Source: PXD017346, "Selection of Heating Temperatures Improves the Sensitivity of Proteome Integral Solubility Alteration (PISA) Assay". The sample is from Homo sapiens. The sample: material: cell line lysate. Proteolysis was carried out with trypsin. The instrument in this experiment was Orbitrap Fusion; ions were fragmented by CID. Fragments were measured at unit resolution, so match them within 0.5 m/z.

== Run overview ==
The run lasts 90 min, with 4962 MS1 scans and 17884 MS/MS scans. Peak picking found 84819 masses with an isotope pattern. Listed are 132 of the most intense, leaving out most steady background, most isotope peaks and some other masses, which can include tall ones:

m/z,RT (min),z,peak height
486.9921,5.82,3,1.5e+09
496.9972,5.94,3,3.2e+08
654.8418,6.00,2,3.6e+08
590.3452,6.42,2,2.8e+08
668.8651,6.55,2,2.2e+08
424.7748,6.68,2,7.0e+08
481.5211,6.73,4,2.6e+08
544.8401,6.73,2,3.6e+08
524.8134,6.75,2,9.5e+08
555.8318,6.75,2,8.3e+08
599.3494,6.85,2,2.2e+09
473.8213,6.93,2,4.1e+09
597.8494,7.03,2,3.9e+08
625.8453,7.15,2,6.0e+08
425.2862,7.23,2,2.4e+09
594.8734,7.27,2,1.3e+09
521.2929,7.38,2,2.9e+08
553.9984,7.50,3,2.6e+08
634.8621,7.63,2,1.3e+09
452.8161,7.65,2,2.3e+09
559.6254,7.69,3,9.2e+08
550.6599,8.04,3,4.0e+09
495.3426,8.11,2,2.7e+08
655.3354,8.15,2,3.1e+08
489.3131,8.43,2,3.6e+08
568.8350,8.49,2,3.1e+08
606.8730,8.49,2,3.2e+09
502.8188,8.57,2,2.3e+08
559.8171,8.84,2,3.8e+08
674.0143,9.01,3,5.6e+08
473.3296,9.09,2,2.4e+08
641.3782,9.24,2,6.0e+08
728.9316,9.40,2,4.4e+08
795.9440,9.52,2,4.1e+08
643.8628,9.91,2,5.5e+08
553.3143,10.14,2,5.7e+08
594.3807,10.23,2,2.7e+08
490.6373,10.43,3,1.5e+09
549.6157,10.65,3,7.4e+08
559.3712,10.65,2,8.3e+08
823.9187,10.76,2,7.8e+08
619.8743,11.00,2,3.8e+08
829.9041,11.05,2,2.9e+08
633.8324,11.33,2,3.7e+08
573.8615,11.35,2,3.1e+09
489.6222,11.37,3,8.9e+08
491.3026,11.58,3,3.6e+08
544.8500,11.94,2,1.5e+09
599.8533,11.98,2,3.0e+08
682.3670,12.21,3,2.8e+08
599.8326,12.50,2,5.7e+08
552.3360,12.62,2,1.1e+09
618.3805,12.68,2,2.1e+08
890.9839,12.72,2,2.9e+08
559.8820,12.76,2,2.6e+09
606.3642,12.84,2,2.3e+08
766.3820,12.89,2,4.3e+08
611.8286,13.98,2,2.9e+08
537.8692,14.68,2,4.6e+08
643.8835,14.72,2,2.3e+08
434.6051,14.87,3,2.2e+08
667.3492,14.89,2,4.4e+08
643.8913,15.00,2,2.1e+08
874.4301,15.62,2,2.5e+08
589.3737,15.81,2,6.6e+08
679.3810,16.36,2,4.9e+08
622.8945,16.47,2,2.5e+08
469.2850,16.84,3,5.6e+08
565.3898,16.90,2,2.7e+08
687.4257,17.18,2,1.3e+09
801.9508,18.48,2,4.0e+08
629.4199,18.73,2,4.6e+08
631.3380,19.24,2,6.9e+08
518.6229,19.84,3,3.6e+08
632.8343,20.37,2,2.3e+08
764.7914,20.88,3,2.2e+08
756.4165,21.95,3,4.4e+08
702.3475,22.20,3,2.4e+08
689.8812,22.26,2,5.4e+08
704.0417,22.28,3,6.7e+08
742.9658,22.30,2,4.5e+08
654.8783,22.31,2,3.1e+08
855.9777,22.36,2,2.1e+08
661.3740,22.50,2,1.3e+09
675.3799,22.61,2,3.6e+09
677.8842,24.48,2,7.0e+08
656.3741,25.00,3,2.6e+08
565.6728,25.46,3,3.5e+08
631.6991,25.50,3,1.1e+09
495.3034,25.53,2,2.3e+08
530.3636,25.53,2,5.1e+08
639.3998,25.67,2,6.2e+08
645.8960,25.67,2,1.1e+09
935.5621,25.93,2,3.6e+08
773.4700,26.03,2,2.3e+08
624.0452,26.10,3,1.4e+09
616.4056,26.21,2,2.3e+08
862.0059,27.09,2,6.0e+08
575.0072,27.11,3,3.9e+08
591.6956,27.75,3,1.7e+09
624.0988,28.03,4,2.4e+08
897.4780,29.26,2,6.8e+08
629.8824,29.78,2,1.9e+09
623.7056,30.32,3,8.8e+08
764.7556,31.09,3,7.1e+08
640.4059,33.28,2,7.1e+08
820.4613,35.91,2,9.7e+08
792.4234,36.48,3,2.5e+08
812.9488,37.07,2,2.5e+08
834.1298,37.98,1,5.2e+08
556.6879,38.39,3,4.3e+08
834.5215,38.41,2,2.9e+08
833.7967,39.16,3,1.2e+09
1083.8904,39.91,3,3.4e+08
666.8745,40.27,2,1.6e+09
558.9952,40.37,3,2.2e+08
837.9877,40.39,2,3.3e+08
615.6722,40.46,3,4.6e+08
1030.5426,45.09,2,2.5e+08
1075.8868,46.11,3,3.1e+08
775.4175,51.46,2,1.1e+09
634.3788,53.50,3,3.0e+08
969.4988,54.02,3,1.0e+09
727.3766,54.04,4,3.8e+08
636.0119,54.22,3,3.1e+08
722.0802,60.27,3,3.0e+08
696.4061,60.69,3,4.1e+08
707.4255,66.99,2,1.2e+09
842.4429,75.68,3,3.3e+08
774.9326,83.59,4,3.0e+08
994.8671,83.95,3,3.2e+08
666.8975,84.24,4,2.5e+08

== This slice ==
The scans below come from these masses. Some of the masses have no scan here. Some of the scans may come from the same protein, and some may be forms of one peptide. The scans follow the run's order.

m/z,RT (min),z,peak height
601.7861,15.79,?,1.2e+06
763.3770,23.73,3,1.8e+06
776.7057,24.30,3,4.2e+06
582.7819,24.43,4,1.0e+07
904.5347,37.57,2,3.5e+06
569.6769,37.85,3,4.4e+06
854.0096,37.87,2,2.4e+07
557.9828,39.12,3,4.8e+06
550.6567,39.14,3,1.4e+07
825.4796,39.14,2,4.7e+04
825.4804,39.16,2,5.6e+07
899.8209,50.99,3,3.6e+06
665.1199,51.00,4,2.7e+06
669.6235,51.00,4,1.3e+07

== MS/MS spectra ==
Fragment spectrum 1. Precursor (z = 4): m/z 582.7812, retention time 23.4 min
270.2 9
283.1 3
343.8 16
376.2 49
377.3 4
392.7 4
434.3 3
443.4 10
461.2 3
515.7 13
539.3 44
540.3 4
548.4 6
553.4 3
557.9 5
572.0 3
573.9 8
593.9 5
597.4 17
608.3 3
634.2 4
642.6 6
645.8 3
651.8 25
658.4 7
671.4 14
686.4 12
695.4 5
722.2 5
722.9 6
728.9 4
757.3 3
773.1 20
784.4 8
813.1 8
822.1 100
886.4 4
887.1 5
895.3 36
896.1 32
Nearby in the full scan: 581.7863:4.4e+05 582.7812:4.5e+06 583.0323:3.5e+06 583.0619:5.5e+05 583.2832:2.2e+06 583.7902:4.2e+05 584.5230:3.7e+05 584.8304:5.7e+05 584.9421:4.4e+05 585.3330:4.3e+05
Peaks accounted for:
* 376.2 = y1 +K[TMT6plex]
* 539.3 = y2 +Y
* 270.2 = y2^2
* 686.4 = y3 +F
* 343.8 = y3^2
* 593.9 = y7^2
* 658.4 = y8^2 +E
* 722.2 = y9^2 +Q
* 773.1 = y10^2 +T
* 671.4 = b4
* 784.4 = b5 +I
* 443.4 = b6^2 +T
* 572.0 = b8^2 +QE
* 728.9 = b10^2 +E[Cation:Na]Y
* 757.3 = b11^2 +G
* 822.1 = b12^2 +E
* 895.3 = b13^2 +F
* 813.1 = b12-H2O^2
* 377.3 = y1+i
* 540.3 = y2+i
Interpretation: [TMT6plex]-NPDDITQEEYGEFYK[TMT6plex], carrying a sodium ion in place of a proton (+21.982 Da) at an undetermined site (0.90)
From: Heat shock protein HSP 90-beta (HSP90AB1, P08238)

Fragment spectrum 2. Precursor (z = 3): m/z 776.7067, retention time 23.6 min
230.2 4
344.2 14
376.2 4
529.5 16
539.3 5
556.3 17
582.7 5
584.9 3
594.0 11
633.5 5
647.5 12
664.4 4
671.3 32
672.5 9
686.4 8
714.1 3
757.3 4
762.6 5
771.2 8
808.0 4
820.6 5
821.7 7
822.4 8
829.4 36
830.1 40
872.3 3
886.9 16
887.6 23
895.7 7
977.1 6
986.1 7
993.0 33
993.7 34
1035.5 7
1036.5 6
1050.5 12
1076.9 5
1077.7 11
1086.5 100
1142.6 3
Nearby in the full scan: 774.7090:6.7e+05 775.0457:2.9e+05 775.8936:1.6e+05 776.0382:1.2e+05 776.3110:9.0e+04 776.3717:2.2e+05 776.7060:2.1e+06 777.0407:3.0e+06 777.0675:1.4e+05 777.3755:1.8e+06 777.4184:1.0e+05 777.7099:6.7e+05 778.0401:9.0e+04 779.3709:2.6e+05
The same neutral mass as scan 1, at another charge and at about the same time. A modification may sit on another residue here, which would move the fragments between the two sites. The peaks in common include that scan's b4, b11^2, y1 and y3.
Peaks accounted for:
* 376.2 = y1 +K[TMT6plex]
* 686.4 = y3 +FY
* 1035.5 = y6 +YGE
* 829.4 = y11^2
* 993.0 = y14^2 +PDD
* 344.2 = b1 +[TMT6plex]-N
* 556.3 = b3 +PD
* 671.3 = b4 +D
* 647.5 = b9^2
* 757.3 = b11^2 +YG
* 977.1 = b14^2 +EFY
* 886.9 = y12^2 or b13-H2O^2
* 672.5 = b4+i
Interpretation: [TMT6plex]-NPDDITQEEYGEFYK[TMT6plex] with a sodium ion in place of a proton (+21.982 Da); the site is not settled (0.90)
From: Heat shock protein HSP 90-beta (HSP90AB1, P08238)

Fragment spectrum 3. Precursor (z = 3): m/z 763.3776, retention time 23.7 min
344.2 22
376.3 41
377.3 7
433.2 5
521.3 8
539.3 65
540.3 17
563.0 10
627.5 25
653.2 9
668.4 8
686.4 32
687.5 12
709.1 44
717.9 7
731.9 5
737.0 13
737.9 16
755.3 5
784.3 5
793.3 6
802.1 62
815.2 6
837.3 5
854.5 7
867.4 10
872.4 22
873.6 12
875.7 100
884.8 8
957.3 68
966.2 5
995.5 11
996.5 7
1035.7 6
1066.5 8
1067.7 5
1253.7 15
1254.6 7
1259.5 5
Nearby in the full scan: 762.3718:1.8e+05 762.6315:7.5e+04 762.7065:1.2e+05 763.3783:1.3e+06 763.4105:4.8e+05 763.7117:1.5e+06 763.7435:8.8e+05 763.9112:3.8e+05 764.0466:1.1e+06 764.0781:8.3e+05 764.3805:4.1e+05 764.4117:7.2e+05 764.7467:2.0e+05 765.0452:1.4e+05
Peaks accounted for:
* 376.3 = y1 +K[TMT6plex]
* 539.3 = y2 +Y
* 686.4 = y3 +F
* 872.4 = y5 +GE
* 1035.7 = y6 +Y
* 344.2 = b1 +[TMT6plex]-N
* 784.3 = b5
* 867.4 = b6 +T[Dehydrated]
* 995.5 = b7 +Q
* 563.0 = b8^2 +E
* 627.5 = b9^2 +E
* 709.1 = b10^2 +Y
* 802.1 = b12^2 +GE
* 875.7 = b13^2 +F
* 957.3 = b14^2 +Y
* 521.3 = y2-H2O
* 668.4 = y3-H2O
* 854.5 = y5-H2O
* 653.2 = b4-H2O
* 377.3 = y1+i
* 540.3 = y2+i
* 687.5 = y3+i
* 996.5 = b7+i
Interpretation: [TMT6plex]-NPDDIT[Dehydrated]QEEYGEFYK[TMT6plex] (0.50) or [TMT6plex]-NPDD[Dehydrated]ITQEEYGEFYK[TMT6plex] (0.30) or [TMT6plex]-NPD[Dehydrated]DITQEEYGEFYK[TMT6plex] (0.05)
The peaks do not settle the modification site.
From: Heat shock protein HSP 90-beta (HSP90AB1, P08238)

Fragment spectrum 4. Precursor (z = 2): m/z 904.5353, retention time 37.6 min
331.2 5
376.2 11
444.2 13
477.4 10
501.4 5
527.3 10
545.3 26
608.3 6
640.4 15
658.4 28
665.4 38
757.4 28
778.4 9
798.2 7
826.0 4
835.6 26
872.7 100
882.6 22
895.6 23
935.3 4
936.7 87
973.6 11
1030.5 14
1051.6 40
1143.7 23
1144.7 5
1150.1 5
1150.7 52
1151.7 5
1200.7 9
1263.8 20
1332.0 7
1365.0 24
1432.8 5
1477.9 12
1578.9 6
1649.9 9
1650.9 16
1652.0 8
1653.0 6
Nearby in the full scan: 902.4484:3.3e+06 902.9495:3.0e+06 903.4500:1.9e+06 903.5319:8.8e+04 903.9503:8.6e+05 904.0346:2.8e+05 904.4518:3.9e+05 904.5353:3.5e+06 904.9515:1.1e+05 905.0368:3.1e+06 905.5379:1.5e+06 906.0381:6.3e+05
Peaks accounted for:
* 376.2 = y1 +K[TMT6plex]
* 477.4 = y2 +T
* 608.3 = y3 +M
* 665.4 = y4 +G
* 778.4 = y5 +I
* 835.6 = y6 +G
* 936.7 = y7 +T
* 1051.6 = y8 +D
* 1150.7 = y9 +V
* 1263.8 = y10 +I
* 1365.0 = y11 +T
* 1477.9 = y12 +L
* 331.2 = b1 +[TMT6plex]-T
* 444.2 = b2 +L
* 545.3 = b3 +T
* 658.4 = b4 +I
* 757.4 = b5 +V
* 872.7 = b6 +D
* 973.6 = b7 +T
* 1030.5 = b8 +G
* 1143.7 = b9 +I
* 1200.7 = b10 +G
* 1332.0 = b11 +M
* 1432.8 = b12 +T
* 527.3 = b3-H2O
* 640.4 = b4-H2O
* 895.6 = parent-H2O^2
* 1144.7 = b9+i
* 1151.7 = y9+i
Interpretation: [TMT6plex]-TLTIVDTGIGMTK[TMT6plex] (0.50) or [TMT6plex]-TLTLVDTGIGMTK[TMT6plex] (0.50)
I/L variants: identical fragment masses.
From: Heat shock protein HSP 90-beta (HSP90AB1, P08238) (or a close relative)

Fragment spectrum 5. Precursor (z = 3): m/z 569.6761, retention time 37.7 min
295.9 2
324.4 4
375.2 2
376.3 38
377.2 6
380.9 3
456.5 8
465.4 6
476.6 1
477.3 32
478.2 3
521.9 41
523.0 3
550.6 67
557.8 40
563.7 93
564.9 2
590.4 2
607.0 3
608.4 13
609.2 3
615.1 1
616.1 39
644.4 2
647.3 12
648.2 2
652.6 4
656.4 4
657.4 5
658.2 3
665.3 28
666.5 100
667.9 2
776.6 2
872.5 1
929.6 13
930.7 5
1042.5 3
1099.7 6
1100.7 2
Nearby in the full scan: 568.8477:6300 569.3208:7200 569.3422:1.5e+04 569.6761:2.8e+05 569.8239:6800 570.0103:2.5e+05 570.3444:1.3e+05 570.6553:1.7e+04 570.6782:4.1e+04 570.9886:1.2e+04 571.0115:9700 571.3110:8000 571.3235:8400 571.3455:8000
Peaks accounted for:
* 376.3 = y1 +K[TMT6plex]
* 477.3 = y2 +T
* 608.4 = y3 +M
* 665.3 = y4 +G
* 656.4 = b4
* 872.5 = b6 +DT
* 929.6 = b7 +G
* 465.4 = b7^2
* 1042.5 = b8 +I
* 521.9 = b8^2
* 1099.7 = b9 +G
* 550.6 = b9^2
* 616.1 = b10^2 +M
* 666.5 = b11^2 +T
* 590.4 = y3-H2O
* 647.3 = y4-H2O
* 456.5 = b7-H2O^2
* 607.0 = b10-H2O^2
* 657.4 = b11-H2O^2
* 563.7 = parent-H2O^3
* 377.2 = y1+i
* 478.2 = y2+i
* 609.2 = y3+i
* 648.2 = y4-H2O+i
* 930.7 = b7+i
* 1100.7 = b9+i
Interpretation: [TMT6plex]-LTIVDTGIGMTK[TMT6plex] (0.50) or [TMT6plex]-LTLVDTGIGMTK[TMT6plex] (0.50)
I/L variants: identical fragment masses.
From: Heat shock protein HSP 90-beta (HSP90AB1, P08238) (or a close relative)

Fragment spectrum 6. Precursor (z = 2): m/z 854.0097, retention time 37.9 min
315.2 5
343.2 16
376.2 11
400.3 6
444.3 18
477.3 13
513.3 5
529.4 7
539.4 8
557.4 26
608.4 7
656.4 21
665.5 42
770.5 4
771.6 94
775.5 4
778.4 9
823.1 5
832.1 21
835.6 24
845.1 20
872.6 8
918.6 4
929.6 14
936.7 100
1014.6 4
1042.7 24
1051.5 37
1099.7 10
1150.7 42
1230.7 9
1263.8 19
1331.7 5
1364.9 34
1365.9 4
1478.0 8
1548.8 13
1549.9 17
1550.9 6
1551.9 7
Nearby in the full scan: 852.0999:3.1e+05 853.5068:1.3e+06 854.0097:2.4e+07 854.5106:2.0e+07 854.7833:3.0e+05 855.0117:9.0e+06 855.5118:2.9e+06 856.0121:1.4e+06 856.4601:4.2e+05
Peaks accounted for:
* 376.2 = y1 +K[TMT6plex]
* 477.3 = y2 +T
* 608.4 = y3 +M
* 665.5 = y4 +G
* 778.4 = y5 +I
* 835.6 = y6 +G
* 936.7 = y7 +T
* 1051.5 = y8 +D
* 1150.7 = y9 +V
* 1263.8 = y10 +I
* 1364.9 = y11 +T
* 343.2 = b1 +[TMT6plex]-L
* 444.3 = b2 +T
* 557.4 = b3 +I
* 656.4 = b4 +V
* 771.6 = b5 +D
* 872.6 = b6 +T
* 929.6 = b7 +G
* 1042.7 = b8 +I
* 1099.7 = b9 +G
* 1230.7 = b10 +M
* 1331.7 = b11 +T
* 918.6 = y7-H2O
* 539.4 = b3-H2O
* 315.2 = a1
* 529.4 = a3
* 1014.6 = a8
* 845.1 = parent-H2O^2
* 1365.9 = y11+i
Interpretation: [TMT6plex]-LTIVDTGIGMTK[TMT6plex] (0.50) or [TMT6plex]-LTLVDTGIGMTK[TMT6plex] (0.50)
I/L variants: identical fragment masses.
From: Heat shock protein HSP 90-beta (HSP90AB1, P08238) (or a close relative)

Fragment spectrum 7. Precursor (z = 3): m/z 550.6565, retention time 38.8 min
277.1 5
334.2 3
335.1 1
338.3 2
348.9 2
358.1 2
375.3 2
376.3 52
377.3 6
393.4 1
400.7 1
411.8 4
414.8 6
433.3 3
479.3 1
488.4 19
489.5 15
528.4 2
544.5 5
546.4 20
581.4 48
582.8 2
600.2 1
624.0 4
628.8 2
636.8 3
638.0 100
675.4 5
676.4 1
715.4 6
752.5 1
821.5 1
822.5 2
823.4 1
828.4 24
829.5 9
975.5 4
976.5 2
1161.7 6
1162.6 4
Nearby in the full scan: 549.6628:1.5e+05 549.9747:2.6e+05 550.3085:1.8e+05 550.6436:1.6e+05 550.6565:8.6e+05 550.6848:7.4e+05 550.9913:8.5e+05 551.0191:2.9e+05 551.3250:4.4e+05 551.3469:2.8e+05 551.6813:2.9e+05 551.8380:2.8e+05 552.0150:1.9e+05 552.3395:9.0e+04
Peaks accounted for:
* 376.3 = y1 +K[TMT6plex]
* 546.4 = y3 +GI
* 675.4 = y4 +E
* 822.5 = y5 +F
* 411.8 = y5^2
* 715.4 = b4
* 828.4 = b5 +I
* 414.8 = b5^2
* 975.5 = b6 +F
* 488.4 = b6^2
* 1161.7 = b8 +EG
* 581.4 = b8^2
* 638.0 = b9^2 +I
* 528.4 = y3-H2O
* 628.8 = b9-H2O^2
* 377.3 = y1+i
* 676.4 = y4+i
* 823.4 = y5+i
* 829.5 = b5+i
* 976.5 = b6+i
* 1162.6 = b8+i
Interpretation: [TMT6plex]-EQIDIFEGIK[TMT6plex] (0.99)
From: Succinate--CoA ligase [GDP-forming] subunit beta, mitochondrial (SUCLG2, Q96I99)

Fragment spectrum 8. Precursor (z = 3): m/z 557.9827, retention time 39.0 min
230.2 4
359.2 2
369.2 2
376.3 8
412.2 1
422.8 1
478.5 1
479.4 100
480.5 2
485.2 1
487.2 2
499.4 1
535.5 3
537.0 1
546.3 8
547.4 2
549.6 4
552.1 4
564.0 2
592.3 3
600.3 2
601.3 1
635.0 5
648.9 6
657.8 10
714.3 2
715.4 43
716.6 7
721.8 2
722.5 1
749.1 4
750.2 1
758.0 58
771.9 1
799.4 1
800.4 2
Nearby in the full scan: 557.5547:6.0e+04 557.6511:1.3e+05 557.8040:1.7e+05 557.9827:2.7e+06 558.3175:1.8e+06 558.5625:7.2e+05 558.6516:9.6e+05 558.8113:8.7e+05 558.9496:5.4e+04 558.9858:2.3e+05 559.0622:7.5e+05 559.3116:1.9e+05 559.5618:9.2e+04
Compared with scan 7, the neutral mass is about 21.98 Da heavier. Recurring here: scan 7's b4, y1 and y3. Shifted by that mass, divided by the ion's charge: that scan's b8^2 to 592.3.
Peaks accounted for:
* 376.3 = y1 +K[TMT6plex]
* 546.3 = y3 +GI
* 479.4 = y6^2 +IFE[Cation:Na]
* 657.8 = y9^2 +QID
* 359.2 = b1 +[TMT6plex]-E
* 715.4 = b4 +QID
* 592.3 = b8^2
* 552.1 = parent-H2O^3
* 547.4 = y3+i
Interpretation: [TMT6plex]-EQIDIFEGIK[TMT6plex] with a sodium ion in place of a proton (+21.982 Da) (unlocalised) (0.90)
From: Succinate--CoA ligase [GDP-forming] subunit beta, mitochondrial (SUCLG2, Q96I99)

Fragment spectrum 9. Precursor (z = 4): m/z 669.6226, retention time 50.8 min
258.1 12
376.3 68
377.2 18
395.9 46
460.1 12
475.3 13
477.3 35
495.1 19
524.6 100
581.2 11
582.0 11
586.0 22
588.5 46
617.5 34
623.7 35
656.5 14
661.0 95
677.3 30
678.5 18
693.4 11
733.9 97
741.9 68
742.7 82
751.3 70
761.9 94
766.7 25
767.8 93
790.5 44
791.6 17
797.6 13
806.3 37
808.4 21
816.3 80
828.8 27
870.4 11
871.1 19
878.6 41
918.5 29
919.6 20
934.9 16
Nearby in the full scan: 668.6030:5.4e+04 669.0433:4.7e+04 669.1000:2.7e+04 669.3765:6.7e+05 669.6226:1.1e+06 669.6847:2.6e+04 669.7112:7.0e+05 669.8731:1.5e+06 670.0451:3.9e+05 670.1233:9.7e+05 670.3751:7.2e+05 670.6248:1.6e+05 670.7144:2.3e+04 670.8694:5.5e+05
Peaks accounted for:
* 376.3 = y1 +K[TMT6plex]
* 477.3 = y2 +T
* 693.4 = y4 +DT
* 808.4 = y5 +D
* 751.3 = y12^2
* 677.3 = b5
* 790.5 = b6 +L
* 918.5 = b7 +Q
* 828.8 = b14^2
* 377.2 = y1+i
* 791.6 = b6+i
* 919.6 = b7+i
Interpretation: [TMT6plex]-ASAFALQEQPVVNAVIDDTTK[TMT6plex] (0.90)
From: Dihydrolipoyllysine-residue succinyltransferase component of 2-oxoglutarate dehydrogenase complex, mitochondrial (DLST, P36957)

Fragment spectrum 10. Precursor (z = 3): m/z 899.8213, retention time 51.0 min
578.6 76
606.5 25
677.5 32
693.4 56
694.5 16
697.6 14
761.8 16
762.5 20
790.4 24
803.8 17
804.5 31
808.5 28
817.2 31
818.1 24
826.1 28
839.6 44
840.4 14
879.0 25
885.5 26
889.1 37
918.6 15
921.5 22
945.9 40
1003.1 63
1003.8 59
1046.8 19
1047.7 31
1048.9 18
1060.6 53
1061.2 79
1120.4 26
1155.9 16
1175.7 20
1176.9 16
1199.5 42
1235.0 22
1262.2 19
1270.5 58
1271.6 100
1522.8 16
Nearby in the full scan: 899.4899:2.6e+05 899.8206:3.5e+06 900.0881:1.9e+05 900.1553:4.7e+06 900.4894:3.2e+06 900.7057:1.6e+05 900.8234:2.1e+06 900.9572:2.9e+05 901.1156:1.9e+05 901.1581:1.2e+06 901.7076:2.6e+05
Peaks accounted for: nothing assigned
Interpretation: no peptide assigned

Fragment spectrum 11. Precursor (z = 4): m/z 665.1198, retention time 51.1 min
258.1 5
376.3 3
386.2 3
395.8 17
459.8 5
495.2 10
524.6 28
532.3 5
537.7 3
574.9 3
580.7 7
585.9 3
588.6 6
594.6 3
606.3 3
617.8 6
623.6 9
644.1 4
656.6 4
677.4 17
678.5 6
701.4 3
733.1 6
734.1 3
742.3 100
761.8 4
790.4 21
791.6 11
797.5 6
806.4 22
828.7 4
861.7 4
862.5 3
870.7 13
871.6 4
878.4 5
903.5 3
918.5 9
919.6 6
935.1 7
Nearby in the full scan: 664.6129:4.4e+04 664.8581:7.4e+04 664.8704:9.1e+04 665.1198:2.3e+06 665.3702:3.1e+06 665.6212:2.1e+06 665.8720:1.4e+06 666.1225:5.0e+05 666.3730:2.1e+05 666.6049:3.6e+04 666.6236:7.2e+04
Peaks accounted for:
* 376.3 = y1 +K[TMT6plex]
* 790.4 = y5
* 903.5 = y6 +I
* 644.1 = y10^2
* 742.3 = y12^2 +PV
* 806.4 = y13^2 +Q
* 870.7 = y14^2 +E
* 606.3 = b4
* 677.4 = b5 +A
* 918.5 = b7 +LQ
* 395.8 = y5^2 or b6^2
* 678.5 = b5+i
* 919.6 = b7+i
Interpretation: [TMT6plex]-ASAFALQEQPVVNAVIDDTT[Dehydrated]K[TMT6plex] (0.35) or [TMT6plex]-ASAFALQEQPVVNAVIDDT[Dehydrated]TK[TMT6plex] (0.25) or [TMT6plex]-ASAFALQEQPVVNAVID[Dehydrated]DTTK[TMT6plex] (0.15) or [TMT6plex]-ASAFALQEQPVVNAVIDD[Dehydrated]TTK[TMT6plex] (0.15)
The peaks do not settle the modification site.
From: Dihydrolipoyllysine-residue succinyltransferase component of 2-oxoglutarate dehydrogenase complex, mitochondrial (DLST, P36957)

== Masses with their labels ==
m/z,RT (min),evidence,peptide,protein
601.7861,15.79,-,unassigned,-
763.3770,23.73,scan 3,[TMT6plex]-NPDDIT[Dehydrated]QEEYGEFYK[TMT6plex] (site uncertain),HSP90AB1
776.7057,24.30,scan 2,"[TMT6plex]-NPDDITQEEYGEFYK[TMT6plex] and a sodium ion in place of a proton (+21.982 Da), position not fixed by the fragments",HSP90AB1
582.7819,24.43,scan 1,"[TMT6plex]-NPDDITQEEYGEFYK[TMT6plex], carrying a sodium ion in place of a proton (+21.982 Da) at an undetermined site",HSP90AB1
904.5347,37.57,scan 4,[TMT6plex]-TLTIVDTGIGMTK[TMT6plex] (I or L uncertain),HSP90AB1 (or a close relative)
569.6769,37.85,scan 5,[TMT6plex]-LTIVDTGIGMTK[TMT6plex] (I or L uncertain),HSP90AB1 (or a close relative)
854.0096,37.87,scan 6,[TMT6plex]-LTIVDTGIGMTK[TMT6plex] (I or L uncertain),HSP90AB1 (or a close relative)
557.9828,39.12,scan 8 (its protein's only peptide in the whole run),"[TMT6plex]-EQIDIFEGIK[TMT6plex] plus a sodium ion in place of a proton (+21.982 Da), site not determined",SUCLG2 (rests on one peptide)
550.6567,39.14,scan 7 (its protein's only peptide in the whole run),[TMT6plex]-EQIDIFEGIK[TMT6plex],SUCLG2 (rests on one peptide)
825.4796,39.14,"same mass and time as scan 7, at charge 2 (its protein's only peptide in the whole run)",[TMT6plex]-EQIDIFEGIK[TMT6plex],SUCLG2 (rests on one peptide)
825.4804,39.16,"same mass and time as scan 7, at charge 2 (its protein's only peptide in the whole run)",[TMT6plex]-EQIDIFEGIK[TMT6plex],SUCLG2 (rests on one peptide)
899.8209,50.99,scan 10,unassigned,-
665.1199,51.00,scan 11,[TMT6plex]-ASAFALQEQPVVNAVIDDTT[Dehydrated]K[TMT6plex] (site uncertain),DLST
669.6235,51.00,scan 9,[TMT6plex]-ASAFALQEQPVVNAVIDDTTK[TMT6plex],DLST

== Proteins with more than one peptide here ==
- Scans 1, 2, 3, 4, 5 and 6: 3 peptides of Heat shock protein HSP 90-beta (HSP90AB1, P08238). These scans cover residues 83-95 and 292-306 of its 724 residues. 2 of the peptides could also come from a close relative.